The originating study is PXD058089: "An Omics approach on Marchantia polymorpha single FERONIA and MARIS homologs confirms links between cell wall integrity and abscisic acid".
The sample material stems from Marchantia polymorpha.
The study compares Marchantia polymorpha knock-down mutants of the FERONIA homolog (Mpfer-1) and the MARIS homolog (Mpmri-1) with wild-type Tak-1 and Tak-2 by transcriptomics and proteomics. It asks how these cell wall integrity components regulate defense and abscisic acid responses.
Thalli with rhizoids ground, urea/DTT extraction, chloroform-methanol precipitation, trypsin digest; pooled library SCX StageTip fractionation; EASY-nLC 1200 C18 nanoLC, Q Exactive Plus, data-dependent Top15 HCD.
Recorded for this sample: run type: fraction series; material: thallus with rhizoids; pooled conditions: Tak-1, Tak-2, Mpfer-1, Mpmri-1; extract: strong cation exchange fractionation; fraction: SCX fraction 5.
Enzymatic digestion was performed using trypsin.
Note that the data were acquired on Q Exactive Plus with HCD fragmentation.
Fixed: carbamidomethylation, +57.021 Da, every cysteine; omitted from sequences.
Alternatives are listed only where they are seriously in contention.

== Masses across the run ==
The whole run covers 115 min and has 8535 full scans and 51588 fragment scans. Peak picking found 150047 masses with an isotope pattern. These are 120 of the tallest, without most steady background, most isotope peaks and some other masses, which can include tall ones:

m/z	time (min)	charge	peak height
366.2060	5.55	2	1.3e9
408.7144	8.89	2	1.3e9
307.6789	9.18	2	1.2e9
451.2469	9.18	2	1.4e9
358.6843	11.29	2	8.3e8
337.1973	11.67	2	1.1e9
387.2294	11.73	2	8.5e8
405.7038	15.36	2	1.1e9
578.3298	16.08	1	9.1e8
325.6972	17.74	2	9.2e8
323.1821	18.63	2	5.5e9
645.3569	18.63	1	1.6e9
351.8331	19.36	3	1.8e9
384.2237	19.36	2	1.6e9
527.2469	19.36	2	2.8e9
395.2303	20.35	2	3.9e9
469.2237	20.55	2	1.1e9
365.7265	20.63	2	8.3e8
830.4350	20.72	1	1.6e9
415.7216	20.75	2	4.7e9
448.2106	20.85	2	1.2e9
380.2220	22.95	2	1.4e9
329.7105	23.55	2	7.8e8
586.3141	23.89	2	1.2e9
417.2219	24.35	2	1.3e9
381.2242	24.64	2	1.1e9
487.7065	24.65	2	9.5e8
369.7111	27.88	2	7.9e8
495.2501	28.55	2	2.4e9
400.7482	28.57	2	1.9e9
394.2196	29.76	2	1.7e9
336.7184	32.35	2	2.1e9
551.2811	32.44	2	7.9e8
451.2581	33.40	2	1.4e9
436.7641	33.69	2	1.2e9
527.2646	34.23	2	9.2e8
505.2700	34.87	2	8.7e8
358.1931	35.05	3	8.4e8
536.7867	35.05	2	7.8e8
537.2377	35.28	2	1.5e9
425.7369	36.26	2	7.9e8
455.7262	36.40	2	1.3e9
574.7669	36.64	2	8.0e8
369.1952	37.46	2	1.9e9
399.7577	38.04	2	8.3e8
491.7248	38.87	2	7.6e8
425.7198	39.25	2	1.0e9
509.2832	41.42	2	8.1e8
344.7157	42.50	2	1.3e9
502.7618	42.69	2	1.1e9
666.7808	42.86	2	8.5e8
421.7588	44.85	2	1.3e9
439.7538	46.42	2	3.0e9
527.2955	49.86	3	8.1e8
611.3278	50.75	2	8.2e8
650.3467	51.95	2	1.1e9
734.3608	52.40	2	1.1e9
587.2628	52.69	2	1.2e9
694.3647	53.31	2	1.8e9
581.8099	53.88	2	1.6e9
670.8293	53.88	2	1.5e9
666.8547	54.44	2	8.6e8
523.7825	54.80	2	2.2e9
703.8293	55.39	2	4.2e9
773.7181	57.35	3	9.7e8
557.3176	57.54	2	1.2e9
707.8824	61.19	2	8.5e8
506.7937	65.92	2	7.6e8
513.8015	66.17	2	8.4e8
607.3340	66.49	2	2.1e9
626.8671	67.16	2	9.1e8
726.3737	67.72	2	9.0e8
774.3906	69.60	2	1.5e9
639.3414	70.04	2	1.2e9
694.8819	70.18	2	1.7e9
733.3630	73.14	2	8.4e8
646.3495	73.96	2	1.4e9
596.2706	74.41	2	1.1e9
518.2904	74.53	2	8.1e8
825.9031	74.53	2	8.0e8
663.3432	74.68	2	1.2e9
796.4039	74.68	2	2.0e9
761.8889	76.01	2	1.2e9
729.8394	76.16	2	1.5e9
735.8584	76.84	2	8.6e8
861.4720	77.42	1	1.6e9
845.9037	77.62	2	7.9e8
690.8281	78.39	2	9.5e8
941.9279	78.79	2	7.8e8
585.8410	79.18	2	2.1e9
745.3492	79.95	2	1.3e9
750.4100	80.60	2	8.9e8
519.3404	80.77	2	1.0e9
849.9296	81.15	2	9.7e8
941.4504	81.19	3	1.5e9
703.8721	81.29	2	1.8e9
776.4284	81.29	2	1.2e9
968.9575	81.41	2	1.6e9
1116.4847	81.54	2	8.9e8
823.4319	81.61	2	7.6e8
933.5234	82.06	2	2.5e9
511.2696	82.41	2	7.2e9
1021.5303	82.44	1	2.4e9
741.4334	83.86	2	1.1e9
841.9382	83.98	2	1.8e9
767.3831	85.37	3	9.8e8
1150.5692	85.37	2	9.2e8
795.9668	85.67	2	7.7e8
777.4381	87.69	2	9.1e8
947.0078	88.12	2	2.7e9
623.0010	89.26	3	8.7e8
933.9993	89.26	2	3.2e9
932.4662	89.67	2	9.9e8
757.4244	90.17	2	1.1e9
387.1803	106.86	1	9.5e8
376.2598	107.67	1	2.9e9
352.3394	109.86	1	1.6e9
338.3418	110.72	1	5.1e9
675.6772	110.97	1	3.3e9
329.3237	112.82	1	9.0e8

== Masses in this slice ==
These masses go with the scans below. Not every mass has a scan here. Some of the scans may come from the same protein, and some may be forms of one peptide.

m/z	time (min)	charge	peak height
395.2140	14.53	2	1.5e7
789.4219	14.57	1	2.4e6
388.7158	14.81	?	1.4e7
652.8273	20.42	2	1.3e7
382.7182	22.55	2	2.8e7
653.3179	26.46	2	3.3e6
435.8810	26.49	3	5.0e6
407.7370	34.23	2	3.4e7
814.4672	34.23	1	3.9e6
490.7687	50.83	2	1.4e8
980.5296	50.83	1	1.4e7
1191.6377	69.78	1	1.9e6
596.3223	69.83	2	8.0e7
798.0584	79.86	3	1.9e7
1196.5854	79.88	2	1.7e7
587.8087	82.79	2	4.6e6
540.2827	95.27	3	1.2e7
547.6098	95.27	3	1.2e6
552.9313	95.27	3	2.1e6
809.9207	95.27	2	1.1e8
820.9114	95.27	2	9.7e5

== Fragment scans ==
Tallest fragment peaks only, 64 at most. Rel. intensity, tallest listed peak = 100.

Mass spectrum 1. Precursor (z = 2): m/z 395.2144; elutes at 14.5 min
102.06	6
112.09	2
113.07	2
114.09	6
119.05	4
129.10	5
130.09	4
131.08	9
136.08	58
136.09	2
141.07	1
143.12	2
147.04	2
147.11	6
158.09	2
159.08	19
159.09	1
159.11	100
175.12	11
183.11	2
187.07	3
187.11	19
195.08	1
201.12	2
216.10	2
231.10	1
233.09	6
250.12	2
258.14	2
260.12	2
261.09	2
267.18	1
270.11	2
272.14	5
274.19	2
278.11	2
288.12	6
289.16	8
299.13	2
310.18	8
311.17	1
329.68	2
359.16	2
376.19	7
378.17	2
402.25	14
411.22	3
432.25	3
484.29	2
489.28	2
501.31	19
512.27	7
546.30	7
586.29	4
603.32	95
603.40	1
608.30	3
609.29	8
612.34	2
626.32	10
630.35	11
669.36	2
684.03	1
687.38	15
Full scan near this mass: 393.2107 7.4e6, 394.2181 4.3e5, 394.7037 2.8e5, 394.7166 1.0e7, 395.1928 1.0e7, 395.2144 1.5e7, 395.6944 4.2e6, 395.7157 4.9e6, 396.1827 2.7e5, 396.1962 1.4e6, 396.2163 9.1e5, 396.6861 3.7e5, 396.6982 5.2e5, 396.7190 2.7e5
Explained peaks: y1 = 175.12; y2 = 289.16; y3 = 376.19; y4 = 489.28; y5 = 546.30; y6 = 603.32; b2 = 187.11; y1-NH3 = 158.09; y2-NH3 = 272.14; y3-NH3 = 359.16; y6-NH3 = 586.29; a2 = 159.11; int. LS-H2O = 183.11; int. LS = 201.12; int. GLS = 258.14; imm R-NH3 = 112.09
Proposed peptides:
1. SVGGLSNR: 99%
Protein: 6-phosphogluconate dehydrogenase, decarboxylating (Mp_5g10660, A0AAF6BH09)

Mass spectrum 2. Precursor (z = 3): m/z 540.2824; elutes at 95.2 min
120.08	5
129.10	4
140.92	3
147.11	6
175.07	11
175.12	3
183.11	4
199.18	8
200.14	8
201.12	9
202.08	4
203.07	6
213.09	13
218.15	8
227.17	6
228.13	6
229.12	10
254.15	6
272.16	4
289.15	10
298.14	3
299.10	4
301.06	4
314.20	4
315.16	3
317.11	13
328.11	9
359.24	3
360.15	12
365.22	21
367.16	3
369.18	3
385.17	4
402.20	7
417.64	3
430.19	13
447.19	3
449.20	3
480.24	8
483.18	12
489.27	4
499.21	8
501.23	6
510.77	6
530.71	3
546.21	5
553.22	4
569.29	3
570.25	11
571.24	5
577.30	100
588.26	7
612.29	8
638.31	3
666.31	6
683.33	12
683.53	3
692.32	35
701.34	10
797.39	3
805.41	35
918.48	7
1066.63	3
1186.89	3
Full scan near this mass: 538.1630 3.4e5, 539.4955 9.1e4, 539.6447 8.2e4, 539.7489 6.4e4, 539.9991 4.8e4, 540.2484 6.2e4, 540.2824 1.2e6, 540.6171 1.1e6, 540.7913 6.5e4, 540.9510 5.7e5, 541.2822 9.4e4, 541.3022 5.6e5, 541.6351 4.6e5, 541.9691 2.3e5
Explained peaks: y1 = 147.11; y2 = 218.15; y3 = 365.22; y3 2+ = 183.11; y4 = 480.24; y5 = 577.30; y5 2+ = 289.15; y6 = 692.32; y7 = 805.41; b2 = 203.07; b3 = 317.11; b4 = 430.19; b5 = 501.23; b6 = 588.26; b7 = 701.34; y1-H2O = 129.10; y2-H2O = 200.14; y2-NH3 = 201.12; b3-H2O = 299.10; b6-H2O = 570.25; b6-NH3 = 571.24; b7-H2O = 683.33; a2 = 175.07; a4 = 402.20; int. LL-CO = 199.18; int. SN = 202.08; int. DP = 213.09; int. LL = 227.17; int. NI = 228.13; int. LD = 229.12; int. IAS-H2O = 254.15; int. IAS = 272.16; int. SLL = 314.20; int. SNI = 315.16; int. DPD = 328.11; int. PDF = 360.15; imm F = 120.08
Proposed peptides:
1. DSNIASLLLDPDFAK: 99%
Protein: 6-phosphogluconate dehydrogenase, decarboxylating (Mp_5g10660, A0AAF6BH09)

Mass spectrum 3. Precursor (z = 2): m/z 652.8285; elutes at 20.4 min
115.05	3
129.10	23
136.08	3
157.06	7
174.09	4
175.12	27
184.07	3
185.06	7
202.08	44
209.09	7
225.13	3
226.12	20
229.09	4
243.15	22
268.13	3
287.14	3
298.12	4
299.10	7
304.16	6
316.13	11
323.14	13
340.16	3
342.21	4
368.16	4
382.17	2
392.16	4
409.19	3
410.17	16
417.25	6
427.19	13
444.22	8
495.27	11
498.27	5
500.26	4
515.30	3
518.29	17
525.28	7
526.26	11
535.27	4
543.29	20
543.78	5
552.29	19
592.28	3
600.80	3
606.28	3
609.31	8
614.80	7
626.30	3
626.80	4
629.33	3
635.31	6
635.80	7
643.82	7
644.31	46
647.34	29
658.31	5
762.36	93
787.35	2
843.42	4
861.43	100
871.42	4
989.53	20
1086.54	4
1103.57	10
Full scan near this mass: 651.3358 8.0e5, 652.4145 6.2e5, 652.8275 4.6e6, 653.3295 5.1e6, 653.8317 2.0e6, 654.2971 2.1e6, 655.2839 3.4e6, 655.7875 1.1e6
Explained peaks: y1 = 175.12; y2 = 304.16; y3 = 417.25; y4 = 518.29; y5 = 647.34; y6 = 762.36; y7 = 861.43; y8 = 989.53; y8 2+ = 495.27; y9 = 1103.57; y9 2+ = 552.29; y10 2+ = 609.31; b2 = 202.08; b3 = 316.13; b4 = 444.22; b5 = 543.29; b6 = 658.31; b7 = 787.35; y2-NH3 = 287.14; y5-H2O = 629.33; y7-H2O = 843.42; y9-NH3 = 1086.54; y9-NH3 2+ = 543.78; y10-NH3 2+ = 600.80; b2-H2O = 184.07; b2-NH3 = 185.06; b3-H2O = 298.12; b3-NH3 = 299.10; b4-NH3 = 427.19; b5-H2O = 525.28; b5-NH3 = 526.26; a2 = 174.09; a5 = 515.30; precursor-H2O 2+ = 643.82; precursor-NH3 2+ = 644.31; int. NN = 229.09; int. NK = 243.15; int. NKV = 342.21
Proposed peptides:
1. SNNKVDETIER: 99%
Protein: 6-phosphogluconate dehydrogenase, decarboxylating (Mp_5g10660, A0AAF6BH09)

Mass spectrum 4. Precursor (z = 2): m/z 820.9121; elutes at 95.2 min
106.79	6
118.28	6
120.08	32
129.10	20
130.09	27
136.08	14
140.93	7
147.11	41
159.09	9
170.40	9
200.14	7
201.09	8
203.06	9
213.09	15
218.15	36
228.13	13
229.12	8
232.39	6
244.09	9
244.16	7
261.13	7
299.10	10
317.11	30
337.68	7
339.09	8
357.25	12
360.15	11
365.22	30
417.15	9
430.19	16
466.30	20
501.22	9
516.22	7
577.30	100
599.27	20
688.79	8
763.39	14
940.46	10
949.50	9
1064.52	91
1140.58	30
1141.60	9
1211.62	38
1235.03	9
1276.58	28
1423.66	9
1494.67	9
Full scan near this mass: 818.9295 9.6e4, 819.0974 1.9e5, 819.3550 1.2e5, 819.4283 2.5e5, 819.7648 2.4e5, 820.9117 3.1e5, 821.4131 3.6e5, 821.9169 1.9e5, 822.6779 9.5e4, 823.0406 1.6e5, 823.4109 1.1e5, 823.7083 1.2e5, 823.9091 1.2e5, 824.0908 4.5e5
Relative to scan 2, the neutral mass is about 21.98 Da heavier. Recurring here: scan 2's b2, b3, b4, y1, y2, y3 and y5.
Explained peaks: y1 = 147.11; y2 = 218.15; y3 = 365.22; y5 = 577.30; y8 = 940.46; y10 = 1140.58; y11 = 1211.62; y14 2+ = 763.39; b2 = 203.06; b3 = 317.11; b4 = 430.19; b10 = 1064.52; b13 = 1423.66; y1-H2O = 129.10; y1-NH3 = 130.09; y2-H2O = 200.14; b3-H2O = 299.10; int. PD = 213.09; int. NI = 228.13; int. PDF = 360.15; imm F = 120.08
Proposed peptides:
1. DSNIASLLLDPDFAK with a sodium ion in place of a proton (+21.982 Da); the site is not settled: 90%
Protein: 6-phosphogluconate dehydrogenase, decarboxylating (Mp_5g10660, A0AAF6BH09)

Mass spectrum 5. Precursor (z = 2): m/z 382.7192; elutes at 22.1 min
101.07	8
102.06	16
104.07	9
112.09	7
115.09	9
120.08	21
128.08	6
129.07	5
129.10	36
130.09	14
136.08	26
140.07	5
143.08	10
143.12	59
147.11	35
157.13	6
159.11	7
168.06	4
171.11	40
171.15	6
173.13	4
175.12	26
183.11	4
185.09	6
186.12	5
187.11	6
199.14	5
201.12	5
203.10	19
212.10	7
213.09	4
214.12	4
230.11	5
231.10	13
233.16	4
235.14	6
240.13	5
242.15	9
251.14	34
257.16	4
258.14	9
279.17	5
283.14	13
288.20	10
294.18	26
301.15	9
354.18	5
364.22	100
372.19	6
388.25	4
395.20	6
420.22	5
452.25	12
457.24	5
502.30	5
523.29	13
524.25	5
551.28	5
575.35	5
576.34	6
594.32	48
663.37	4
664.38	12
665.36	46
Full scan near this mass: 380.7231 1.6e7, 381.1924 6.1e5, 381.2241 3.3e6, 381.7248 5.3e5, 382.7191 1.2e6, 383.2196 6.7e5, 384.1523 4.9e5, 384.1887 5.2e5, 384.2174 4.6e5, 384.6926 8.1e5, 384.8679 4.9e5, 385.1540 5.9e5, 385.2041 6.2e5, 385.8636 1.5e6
Explained peaks: y1 = 147.11; y2 = 294.18; y4 = 452.25; y5 = 523.29; y6 = 594.32; y7 = 665.36; b2 = 171.11; b3 = 242.15; y1-H2O = 129.10; y1-NH3 = 130.09; a2 = 143.12; int. AAS-H2O = 212.10; int. AAA = 214.12; int. AAS = 230.11; int. AAAS = 301.15; imm F = 120.08
Proposed peptides:
1. VAAASAFK: 99%
Protein: 6-phosphogluconate dehydrogenase, decarboxylating (Mp_5g10660, A0AAF6BH09)

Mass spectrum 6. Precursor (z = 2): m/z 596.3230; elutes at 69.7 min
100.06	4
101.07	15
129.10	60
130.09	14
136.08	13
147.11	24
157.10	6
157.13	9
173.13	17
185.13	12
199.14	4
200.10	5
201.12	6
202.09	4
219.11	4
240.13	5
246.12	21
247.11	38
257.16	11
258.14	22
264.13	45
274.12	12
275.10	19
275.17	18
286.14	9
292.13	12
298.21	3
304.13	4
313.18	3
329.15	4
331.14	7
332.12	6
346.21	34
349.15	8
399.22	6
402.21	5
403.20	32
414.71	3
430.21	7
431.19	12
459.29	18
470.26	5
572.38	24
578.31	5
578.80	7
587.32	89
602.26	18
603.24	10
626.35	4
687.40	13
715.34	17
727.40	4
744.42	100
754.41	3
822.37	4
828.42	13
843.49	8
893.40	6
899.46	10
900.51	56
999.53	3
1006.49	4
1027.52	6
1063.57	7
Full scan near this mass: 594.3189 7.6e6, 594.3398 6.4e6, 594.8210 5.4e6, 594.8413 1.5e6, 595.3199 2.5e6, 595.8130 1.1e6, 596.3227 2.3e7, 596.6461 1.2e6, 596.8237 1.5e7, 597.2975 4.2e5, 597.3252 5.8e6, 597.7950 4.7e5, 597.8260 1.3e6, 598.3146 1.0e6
Explained peaks: y1 = 147.11; y2 = 275.17; y3 = 346.21; y4 = 459.29; y5 = 572.38; y6 = 687.40; y7 = 744.42; y8 = 843.49; y9 = 900.51; y10 = 1063.57; b2 = 292.13; b3 = 349.15; y1-H2O = 129.10; y1-NH3 = 130.09; y2-H2O = 257.16; y2-NH3 = 258.14; y7-NH3 = 727.40; b2-H2O = 274.12; b2-NH3 = 275.10; b3-H2O = 331.14; b3-NH3 = 332.12; b4-H2O = 430.21; b4-NH3 = 431.19; b6-H2O = 602.26; b6-NH3 = 603.24; b7-H2O = 715.34; b8-H2O = 828.42; b9-H2O = 899.46; b10-H2O = 1027.52; a1 = 101.07; a2 = 264.13; precursor-H2O 2+ = 587.32; int. GV = 157.10; int. LA-CO = 157.13; int. LA = 185.13; int. AQ = 200.10; int. GDI = 286.14; int. ILA = 298.21; int. LAQ = 313.18; int. GVGD = 329.15; int. GDIL = 399.22; imm Y = 136.08
Proposed peptides:
1. QYGVGDILAQK: 99%
Protein: 6-phosphogluconate dehydrogenase, decarboxylating (Mp_5g10660, A0AAF6BH09)

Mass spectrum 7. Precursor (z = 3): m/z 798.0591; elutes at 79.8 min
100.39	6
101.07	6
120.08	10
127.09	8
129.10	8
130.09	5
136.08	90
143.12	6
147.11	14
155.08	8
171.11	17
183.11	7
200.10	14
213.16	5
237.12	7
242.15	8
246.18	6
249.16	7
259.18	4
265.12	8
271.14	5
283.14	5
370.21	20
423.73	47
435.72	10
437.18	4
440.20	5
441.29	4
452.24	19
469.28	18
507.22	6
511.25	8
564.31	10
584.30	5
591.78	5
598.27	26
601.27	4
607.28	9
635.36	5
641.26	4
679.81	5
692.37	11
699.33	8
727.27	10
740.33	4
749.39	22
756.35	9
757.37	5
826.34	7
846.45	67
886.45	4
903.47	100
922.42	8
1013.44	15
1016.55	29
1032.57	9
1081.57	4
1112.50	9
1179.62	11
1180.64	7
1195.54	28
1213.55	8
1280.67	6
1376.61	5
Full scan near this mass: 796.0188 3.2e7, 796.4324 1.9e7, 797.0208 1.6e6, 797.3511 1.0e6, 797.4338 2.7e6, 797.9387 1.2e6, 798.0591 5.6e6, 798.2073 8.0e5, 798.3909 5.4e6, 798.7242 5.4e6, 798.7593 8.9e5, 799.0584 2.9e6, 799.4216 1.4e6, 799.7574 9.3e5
Explained peaks: y1 = 147.11; y2 = 246.18; y5 = 564.31; y6 = 635.36; y7 = 692.37; y8 = 749.39; y9 = 846.45; y9 2+ = 423.73; y10 = 903.47; y10 2+ = 452.24; y11 = 1016.55; y12 = 1179.62; y13 = 1280.67; b2 = 171.11; b3 = 242.15; b4 = 370.21; b5 = 469.28; b6 = 584.30; b7 = 699.33; b8 = 756.35; b10 = 1013.44; b11 = 1112.50; b12 = 1213.55; b13 = 1376.61; y1-H2O = 129.10; y1-NH3 = 130.09; y10-NH3 = 886.45; b12-H2O = 1195.54; a2 = 143.12; a5 = 441.29; int. GP-CO = 127.09; int. GP = 155.08; int. AQ = 200.10; int. TY-CO = 237.12; int. TY = 265.12; int. AAQ = 271.14; int. PGGA = 283.14; imm Q = 101.07; imm F = 120.08; imm Y = 136.08
Proposed peptides:
1. VAAQVDDGPCVTYIGPGGAGNFVK: 99%
Protein: 6-phosphogluconate dehydrogenase, decarboxylating (Mp_5g10660, A0AAF6BH09)

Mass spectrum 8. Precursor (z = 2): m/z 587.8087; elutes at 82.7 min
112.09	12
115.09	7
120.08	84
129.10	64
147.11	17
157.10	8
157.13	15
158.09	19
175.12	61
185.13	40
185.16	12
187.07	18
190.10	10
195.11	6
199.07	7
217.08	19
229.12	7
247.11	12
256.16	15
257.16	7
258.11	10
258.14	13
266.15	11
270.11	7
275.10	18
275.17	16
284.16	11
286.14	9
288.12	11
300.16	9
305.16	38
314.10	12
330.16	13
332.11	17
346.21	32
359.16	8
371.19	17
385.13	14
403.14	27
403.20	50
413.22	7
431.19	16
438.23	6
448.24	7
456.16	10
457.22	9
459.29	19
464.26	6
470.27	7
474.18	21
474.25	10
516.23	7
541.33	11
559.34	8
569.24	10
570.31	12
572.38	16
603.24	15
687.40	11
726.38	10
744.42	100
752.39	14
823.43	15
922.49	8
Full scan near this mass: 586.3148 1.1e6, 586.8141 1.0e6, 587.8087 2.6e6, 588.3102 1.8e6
Compared with scan 6, the neutral mass is about 17.03 Da lighter. Recurring here: that scan's y1, y2, y3, y4, y5, y6 and y7. Moved by the same mass: scan 6's b2 to 275.10.
Explained peaks: y1 = 147.11; y2 = 275.17; y3 = 346.21; y4 = 459.29; y5 = 572.38; y6 = 687.40; y7 = 744.42; b2 = 275.10; b4 = 431.19; b6 = 603.24; y1-H2O = 129.10; y2-H2O = 257.16; y2-NH3 = 258.14; a2 = 247.11; a4 = 403.20; int. GDI = 286.14
Proposed peptides:
1. (-17.03)-QYGVGDILAQK: 99%
Protein: 6-phosphogluconate dehydrogenase, decarboxylating (Mp_5g10660, A0AAF6BH09)
Likely also present: VIEAGANALVAGSAVYGAK (3+, m/z 587.66): y4 = 438.23; b8 = 726.38; y8 = 752.39; y9 = 823.43; y10 = 922.49

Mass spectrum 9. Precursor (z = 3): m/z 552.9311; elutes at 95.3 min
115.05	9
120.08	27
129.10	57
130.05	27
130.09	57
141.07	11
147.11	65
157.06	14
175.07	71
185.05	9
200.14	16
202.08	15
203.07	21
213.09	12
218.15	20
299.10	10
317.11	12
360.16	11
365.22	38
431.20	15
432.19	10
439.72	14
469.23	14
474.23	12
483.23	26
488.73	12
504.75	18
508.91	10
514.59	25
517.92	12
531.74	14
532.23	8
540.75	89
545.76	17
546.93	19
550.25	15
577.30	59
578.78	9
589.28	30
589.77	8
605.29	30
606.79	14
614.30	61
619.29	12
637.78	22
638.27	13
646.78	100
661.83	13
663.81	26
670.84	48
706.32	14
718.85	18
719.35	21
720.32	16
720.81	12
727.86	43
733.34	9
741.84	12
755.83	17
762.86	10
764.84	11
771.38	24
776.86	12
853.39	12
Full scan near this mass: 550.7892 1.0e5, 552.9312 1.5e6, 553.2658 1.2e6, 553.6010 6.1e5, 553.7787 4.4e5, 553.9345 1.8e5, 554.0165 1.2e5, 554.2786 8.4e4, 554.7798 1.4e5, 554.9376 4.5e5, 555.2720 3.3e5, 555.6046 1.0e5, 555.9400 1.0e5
Relative to scan 2, the neutral mass is about 37.95 Da heavier. Shared peaks include scan 2's b2, b3, y1, y2, y3 and y5.
Explained peaks: y1 = 147.11; y2 = 218.15; y3 = 365.22; y5 = 577.30; y10 2+ = 578.78; y11 2+ = 614.30; y12 2+ = 670.84; y13 2+ = 727.86; y14 2+ = 771.38; y14 3+ = 514.59; b2 = 203.07; b3 = 317.11; y1-H2O = 129.10; y1-NH3 = 130.09; y2-H2O = 200.14; y11-H2O 2+ = 605.29; y12-H2O 2+ = 661.83; y13-H2O 2+ = 718.85; y13-NH3 2+ = 719.35; y14-NH3 2+ = 762.86; b2-H2O = 185.05; b3-H2O = 299.10; a2 = 175.07; precursor-H2O 3+ = 546.93; int. SN = 202.08; int. PD = 213.09; int. PDF = 360.16; imm F = 120.08
Proposed peptides:
1. DSNIASLLLDPDFAK with a calcium ion in place of two protons (+37.947 Da); the site is not settled: 90%
Protein: 6-phosphogluconate dehydrogenase, decarboxylating (Mp_5g10660, A0AAF6BH09)

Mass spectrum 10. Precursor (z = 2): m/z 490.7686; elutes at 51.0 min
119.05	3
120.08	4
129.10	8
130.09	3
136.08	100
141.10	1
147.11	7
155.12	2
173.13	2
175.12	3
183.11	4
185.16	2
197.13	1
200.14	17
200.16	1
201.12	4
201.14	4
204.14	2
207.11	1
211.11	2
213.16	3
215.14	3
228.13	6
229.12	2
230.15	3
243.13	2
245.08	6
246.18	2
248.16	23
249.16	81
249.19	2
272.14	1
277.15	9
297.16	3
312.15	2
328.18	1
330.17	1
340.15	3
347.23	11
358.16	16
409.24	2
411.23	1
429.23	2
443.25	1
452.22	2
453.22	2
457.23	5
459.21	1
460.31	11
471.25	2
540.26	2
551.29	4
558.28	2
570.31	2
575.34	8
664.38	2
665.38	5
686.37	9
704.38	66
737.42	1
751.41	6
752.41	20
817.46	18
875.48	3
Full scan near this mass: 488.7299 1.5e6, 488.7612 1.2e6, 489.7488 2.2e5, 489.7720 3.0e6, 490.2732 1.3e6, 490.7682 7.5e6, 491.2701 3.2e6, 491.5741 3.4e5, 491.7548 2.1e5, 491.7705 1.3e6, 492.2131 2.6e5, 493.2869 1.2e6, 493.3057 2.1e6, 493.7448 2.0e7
Explained peaks: y1 = 147.11; y2 = 248.16; y3 = 347.23; y4 = 460.31; y5 = 575.34; y6 = 704.38; y7 = 817.46; y7 2+ = 409.24; b2 = 277.15; y1-H2O = 129.10; y1-NH3 = 130.09; y2-H2O = 230.15; y6-H2O = 686.37; a2 = 249.16; int. VT-CO = 173.13; int. VT-H2O = 183.11; int. IV-CO = 185.16; int. VT = 201.12; int. IV = 213.16; int. IE-CO = 215.14; int. DI = 229.12; int. IE = 243.13; int. ED = 245.08; int. DIV = 328.18; int. IED-H2O = 340.15; int. IED = 358.16; int. DIVT = 429.23; int. EDIV = 457.23; int. IEDI = 471.25; imm Y = 136.08
Proposed peptides:
1. YIEDIVTK: 99%
Protein: 6-phosphogluconate dehydrogenase, decarboxylating (Mp_5g10660, A0AAF6BH09)

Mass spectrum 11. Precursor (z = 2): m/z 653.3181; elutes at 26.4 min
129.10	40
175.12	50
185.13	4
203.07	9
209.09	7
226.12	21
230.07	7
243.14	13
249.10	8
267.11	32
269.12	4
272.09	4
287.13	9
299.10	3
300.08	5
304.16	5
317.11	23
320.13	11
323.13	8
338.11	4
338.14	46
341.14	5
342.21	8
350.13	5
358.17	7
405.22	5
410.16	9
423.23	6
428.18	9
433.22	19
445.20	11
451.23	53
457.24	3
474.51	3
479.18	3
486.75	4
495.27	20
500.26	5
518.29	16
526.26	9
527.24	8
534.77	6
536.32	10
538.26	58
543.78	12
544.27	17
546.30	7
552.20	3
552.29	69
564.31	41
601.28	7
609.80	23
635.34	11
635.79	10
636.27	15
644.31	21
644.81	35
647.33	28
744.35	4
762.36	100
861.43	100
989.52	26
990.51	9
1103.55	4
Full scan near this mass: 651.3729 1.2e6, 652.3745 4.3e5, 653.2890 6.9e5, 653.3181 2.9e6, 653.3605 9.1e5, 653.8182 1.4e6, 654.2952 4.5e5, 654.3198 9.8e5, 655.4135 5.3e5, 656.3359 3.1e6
Relative to scan 3, the neutral mass is about 0.98 Da heavier. Recurring here: that scan's y2, y4, y5, y6, y7, y8, y8 2+ and y9 2+. Shifted by that mass, divided by the ion's charge: scan 3's b2 to 203.07, b3 to 317.11, b4 to 445.20, b5 to 544.27, y10 2+ to 609.80.
Explained peaks: y1 = 175.12; y2 = 304.16; y4 = 518.29; y5 = 647.33; y6 = 762.36; y7 = 861.43; y8 = 989.52; y8 2+ = 495.27; y9 2+ = 552.29; y10 2+ = 609.80; b2 = 203.07; b3 = 317.11; b4 = 445.20; b5 = 544.27; y2-NH3 = 287.13; y6-H2O = 744.35; y8-NH3 2+ = 486.75; y9-NH3 2+ = 543.78; y10-NH3 2+ = 601.28; b3-H2O = 299.10; b3-NH3 = 300.08; b4-NH3 = 428.18; b5-H2O = 526.26; b5-NH3 = 527.24; precursor-H2O 2+ = 644.31; precursor-NH3 2+ = 644.81; int. N(+0.98)N = 230.07; int. NK = 243.14; int. N(+0.98)NK = 358.17; int. N(+0.98)NKV = 457.24
Proposed peptides:
1. SN(+0.98)NKVDETIER: 99%
Protein: 6-phosphogluconate dehydrogenase, decarboxylating (Mp_5g10660, A0AAF6BH09)

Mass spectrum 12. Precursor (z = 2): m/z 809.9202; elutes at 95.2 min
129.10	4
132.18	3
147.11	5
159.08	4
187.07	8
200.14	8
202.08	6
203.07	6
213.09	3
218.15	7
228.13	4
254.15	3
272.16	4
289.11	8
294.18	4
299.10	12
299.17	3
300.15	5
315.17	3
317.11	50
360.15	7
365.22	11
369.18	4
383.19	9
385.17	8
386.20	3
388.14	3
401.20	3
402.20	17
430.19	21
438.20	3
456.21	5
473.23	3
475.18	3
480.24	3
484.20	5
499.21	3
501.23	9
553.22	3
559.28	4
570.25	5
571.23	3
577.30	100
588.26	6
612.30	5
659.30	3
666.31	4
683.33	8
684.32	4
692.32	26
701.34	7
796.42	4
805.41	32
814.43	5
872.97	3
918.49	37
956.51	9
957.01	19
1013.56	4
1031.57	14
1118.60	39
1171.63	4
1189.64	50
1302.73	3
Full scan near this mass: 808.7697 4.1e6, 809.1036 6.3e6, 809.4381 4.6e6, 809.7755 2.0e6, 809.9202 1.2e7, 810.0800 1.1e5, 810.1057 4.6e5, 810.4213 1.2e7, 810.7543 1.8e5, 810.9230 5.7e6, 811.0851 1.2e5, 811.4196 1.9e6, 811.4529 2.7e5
Same neutral mass as scan 2, in a different charge state and at about the same time. Shared peaks include that scan's b7, y1, y2, y3, y4, y5, y6 and y7.
Explained peaks: y1 = 147.11; y2 = 218.15; y3 = 365.22; y4 = 480.24; y5 = 577.30; y6 = 692.32; y7 = 805.41; y8 = 918.49; y9 = 1031.57; y10 = 1118.60; y11 = 1189.64; y12 = 1302.73; b2 = 203.07; b3 = 317.11; b4 = 430.19; b5 = 501.23; b6 = 588.26; b7 = 701.34; b8 = 814.43; y1-H2O = 129.10; y2-H2O = 200.14; y5-H2O = 559.28; y9-H2O = 1013.56; y11-H2O = 1171.63; b3-H2O = 299.10; b5-NH3 = 484.20; b6-H2O = 570.25; b6-NH3 = 571.23; b7-H2O = 683.33; b7-NH3 = 684.32; b8-H2O = 796.42; a3 = 289.11; a4 = 402.20; a5 = 473.23; int. AS = 159.08; int. SN = 202.08; int. DP = 213.09; int. NI = 228.13; int. IAS-H2O = 254.15; int. IAS = 272.16; int. NIA = 299.17; int. SNI = 315.17; int. PDF = 360.15; int. SNIA = 386.20; int. DPDF = 475.18
Proposed peptides:
1. DSNIASLLLDPDFAK: 99%
Protein: 6-phosphogluconate dehydrogenase, decarboxylating (Mp_5g10660, A0AAF6BH09)

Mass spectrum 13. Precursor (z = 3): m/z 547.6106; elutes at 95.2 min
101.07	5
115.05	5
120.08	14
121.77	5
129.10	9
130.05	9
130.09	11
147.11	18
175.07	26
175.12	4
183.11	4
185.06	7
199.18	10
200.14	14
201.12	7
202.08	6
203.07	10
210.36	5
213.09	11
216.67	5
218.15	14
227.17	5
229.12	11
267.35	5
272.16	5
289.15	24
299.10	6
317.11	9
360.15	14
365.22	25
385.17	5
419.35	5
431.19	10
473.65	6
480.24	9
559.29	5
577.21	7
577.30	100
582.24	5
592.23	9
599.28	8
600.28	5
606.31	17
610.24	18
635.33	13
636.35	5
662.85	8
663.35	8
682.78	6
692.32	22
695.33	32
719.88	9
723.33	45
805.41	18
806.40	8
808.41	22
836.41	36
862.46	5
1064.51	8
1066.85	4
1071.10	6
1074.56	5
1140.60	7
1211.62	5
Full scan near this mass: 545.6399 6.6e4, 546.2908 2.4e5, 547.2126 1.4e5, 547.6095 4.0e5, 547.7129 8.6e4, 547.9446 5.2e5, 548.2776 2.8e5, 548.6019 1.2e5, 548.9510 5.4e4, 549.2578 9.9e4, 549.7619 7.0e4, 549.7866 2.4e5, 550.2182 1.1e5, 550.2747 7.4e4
The same neutral mass and time as scan 4, whose b2, b3, b10, y2, y3, y5, y10 and y11 are here too. So this is probably the same peptide, though this scan can't settle it alone.
Explained peaks: -
Proposed peptides: not identified

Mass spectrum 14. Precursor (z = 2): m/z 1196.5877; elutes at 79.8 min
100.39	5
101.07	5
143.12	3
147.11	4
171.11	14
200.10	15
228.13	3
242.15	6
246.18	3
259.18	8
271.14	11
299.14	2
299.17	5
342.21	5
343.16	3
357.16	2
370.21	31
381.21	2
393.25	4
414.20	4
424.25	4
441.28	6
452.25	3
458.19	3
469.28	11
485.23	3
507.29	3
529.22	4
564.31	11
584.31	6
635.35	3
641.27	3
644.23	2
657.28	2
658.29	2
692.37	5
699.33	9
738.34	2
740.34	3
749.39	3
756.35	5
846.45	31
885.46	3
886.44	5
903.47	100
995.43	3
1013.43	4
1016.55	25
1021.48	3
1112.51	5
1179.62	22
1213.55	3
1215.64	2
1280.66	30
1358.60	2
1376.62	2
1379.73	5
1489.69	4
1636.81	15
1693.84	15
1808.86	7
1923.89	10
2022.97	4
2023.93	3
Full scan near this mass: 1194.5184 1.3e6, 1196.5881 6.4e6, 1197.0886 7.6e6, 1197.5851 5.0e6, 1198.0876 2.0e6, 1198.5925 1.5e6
The same neutral mass as scan 7, in a different charge state and at about the same time. Shared peaks include that scan's y6, y7, y8, y9, y10, y11, y12 and y13.
Explained peaks: y1 = 147.11; y2 = 246.18; y3 = 393.25; y4 = 507.29; y5 = 564.31; y6 = 635.35; y7 = 692.37; y8 = 749.39; y9 = 846.45; y10 = 903.47; y11 = 1016.55; y12 = 1179.62; y13 = 1280.66; y14 = 1379.73; y16 = 1636.81; y17 = 1693.84; y18 = 1808.86; y19 = 1923.89; y20 = 2022.97; b2 = 171.11; b3 = 242.15; b4 = 370.21; b5 = 469.28; b6 = 584.31; b7 = 699.33; b8 = 756.35; b10 = 1013.43; b11 = 1112.51; b12 = 1213.55; b13 = 1376.62; b14 = 1489.69; y10-NH3 = 886.44; b5-NH3 = 452.25; b8-H2O = 738.34; b10-H2O = 995.43; b13-H2O = 1358.60; a2 = 143.12; a4 = 342.21; a5 = 441.28; int. AQ = 200.10; int. QV = 228.13; int. AAQ = 271.14; int. AQV = 299.17; int. QVD = 343.16; int. PCV = 357.16; int. AQVD = 414.20; int. QVDD = 458.19; imm Q = 101.07
Proposed peptides:
1. VAAQVDDGPCVTYIGPGGAGNFVK: 99%
Protein: 6-phosphogluconate dehydrogenase, decarboxylating (Mp_5g10660, A0AAF6BH09)

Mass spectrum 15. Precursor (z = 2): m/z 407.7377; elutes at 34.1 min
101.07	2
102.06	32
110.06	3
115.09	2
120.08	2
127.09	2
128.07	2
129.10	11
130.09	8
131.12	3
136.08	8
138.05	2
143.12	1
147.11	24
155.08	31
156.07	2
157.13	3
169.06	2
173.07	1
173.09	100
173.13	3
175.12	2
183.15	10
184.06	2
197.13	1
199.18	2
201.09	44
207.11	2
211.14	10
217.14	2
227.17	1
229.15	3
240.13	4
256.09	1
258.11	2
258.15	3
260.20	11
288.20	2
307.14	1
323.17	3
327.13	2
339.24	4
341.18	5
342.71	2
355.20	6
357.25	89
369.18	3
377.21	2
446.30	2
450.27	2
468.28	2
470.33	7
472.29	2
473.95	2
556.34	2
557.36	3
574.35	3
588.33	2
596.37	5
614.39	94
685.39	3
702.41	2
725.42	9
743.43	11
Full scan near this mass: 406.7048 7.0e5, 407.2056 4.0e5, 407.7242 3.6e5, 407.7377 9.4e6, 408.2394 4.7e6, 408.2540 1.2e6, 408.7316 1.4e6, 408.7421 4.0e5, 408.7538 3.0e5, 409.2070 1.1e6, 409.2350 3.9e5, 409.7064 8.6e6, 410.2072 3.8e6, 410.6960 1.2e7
Explained peaks: y1 = 147.11; y2 = 260.20; y3 = 357.25; y4 = 470.33; y5 = 557.36; y6 = 614.39; y7 = 743.43; b2 = 201.09; b3 = 258.11; y1-H2O = 129.10; y1-NH3 = 130.09; y3-H2O = 339.24; y6-H2O = 596.37; y7-H2O = 725.42; b4-H2O = 327.13; a2 = 173.09; int. LP-CO = 183.15; int. LP = 211.14; int. GSL-H2O = 240.13; int. GSL = 258.15; int. GSLP = 355.20; imm E = 102.06
Proposed peptides:
1. AEGSLPLK: 99%
Protein: 6-phosphogluconate dehydrogenase, decarboxylating (Mp_5g10660, A0AAF6BH09)

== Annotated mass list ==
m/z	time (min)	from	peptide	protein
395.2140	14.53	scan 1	SVGGLSNR	6-phosphogluconate dehydrogenase, decarboxylating (A0AAF6BH09)
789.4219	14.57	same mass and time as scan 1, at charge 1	SVGGLSNR	6-phosphogluconate dehydrogenase, decarboxylating (A0AAF6BH09)
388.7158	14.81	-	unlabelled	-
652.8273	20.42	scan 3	SNNKVDETIER	6-phosphogluconate dehydrogenase, decarboxylating (A0AAF6BH09)
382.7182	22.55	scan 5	VAAASAFK	6-phosphogluconate dehydrogenase, decarboxylating (A0AAF6BH09)
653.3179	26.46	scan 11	SN(+0.98)NKVDETIER	6-phosphogluconate dehydrogenase, decarboxylating (A0AAF6BH09)
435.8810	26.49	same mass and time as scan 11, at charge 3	SN(+0.98)NKVDETIER	6-phosphogluconate dehydrogenase, decarboxylating (A0AAF6BH09)
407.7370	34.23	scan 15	AEGSLPLK	6-phosphogluconate dehydrogenase, decarboxylating (A0AAF6BH09)
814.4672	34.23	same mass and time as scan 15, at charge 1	AEGSLPLK	6-phosphogluconate dehydrogenase, decarboxylating (A0AAF6BH09)
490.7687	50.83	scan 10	YIEDIVTK	6-phosphogluconate dehydrogenase, decarboxylating (A0AAF6BH09)
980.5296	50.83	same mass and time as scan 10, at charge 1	YIEDIVTK	6-phosphogluconate dehydrogenase, decarboxylating (A0AAF6BH09)
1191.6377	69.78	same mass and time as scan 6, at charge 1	QYGVGDILAQK	6-phosphogluconate dehydrogenase, decarboxylating (A0AAF6BH09)
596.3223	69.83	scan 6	QYGVGDILAQK	6-phosphogluconate dehydrogenase, decarboxylating (A0AAF6BH09)
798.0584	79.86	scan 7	VAAQVDDGPCVTYIGPGGAGNFVK	6-phosphogluconate dehydrogenase, decarboxylating (A0AAF6BH09)
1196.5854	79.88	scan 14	VAAQVDDGPCVTYIGPGGAGNFVK	6-phosphogluconate dehydrogenase, decarboxylating (A0AAF6BH09)
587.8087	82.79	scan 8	(-17.03)-QYGVGDILAQK	6-phosphogluconate dehydrogenase, decarboxylating (A0AAF6BH09)
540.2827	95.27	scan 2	DSNIASLLLDPDFAK	6-phosphogluconate dehydrogenase, decarboxylating (A0AAF6BH09)
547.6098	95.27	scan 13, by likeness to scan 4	DSNIASLLLDPDFAK plus a sodium ion in place of a proton (+21.982 Da), site not determined	6-phosphogluconate dehydrogenase, decarboxylating (A0AAF6BH09)
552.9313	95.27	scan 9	DSNIASLLLDPDFAK plus a calcium ion in place of two protons (+37.947 Da), site not determined	6-phosphogluconate dehydrogenase, decarboxylating (A0AAF6BH09)
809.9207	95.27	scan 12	DSNIASLLLDPDFAK	6-phosphogluconate dehydrogenase, decarboxylating (A0AAF6BH09)
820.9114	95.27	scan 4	DSNIASLLLDPDFAK with a sodium ion in place of a proton (+21.982 Da) (unlocalised)	6-phosphogluconate dehydrogenase, decarboxylating (A0AAF6BH09)

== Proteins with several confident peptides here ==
- Scans 1, 2, 3, 4, 5, 6, 7, 8, 9, 10, 11, 12, 14 and 15: 8 peptides of 6-phosphogluconate dehydrogenase, decarboxylating (Mp_5g10660, A0AAF6BH09). These scans cover residues 38-48, 51-58, 157-188, 211-218, 303-321 and 392-406 of its 490 residues.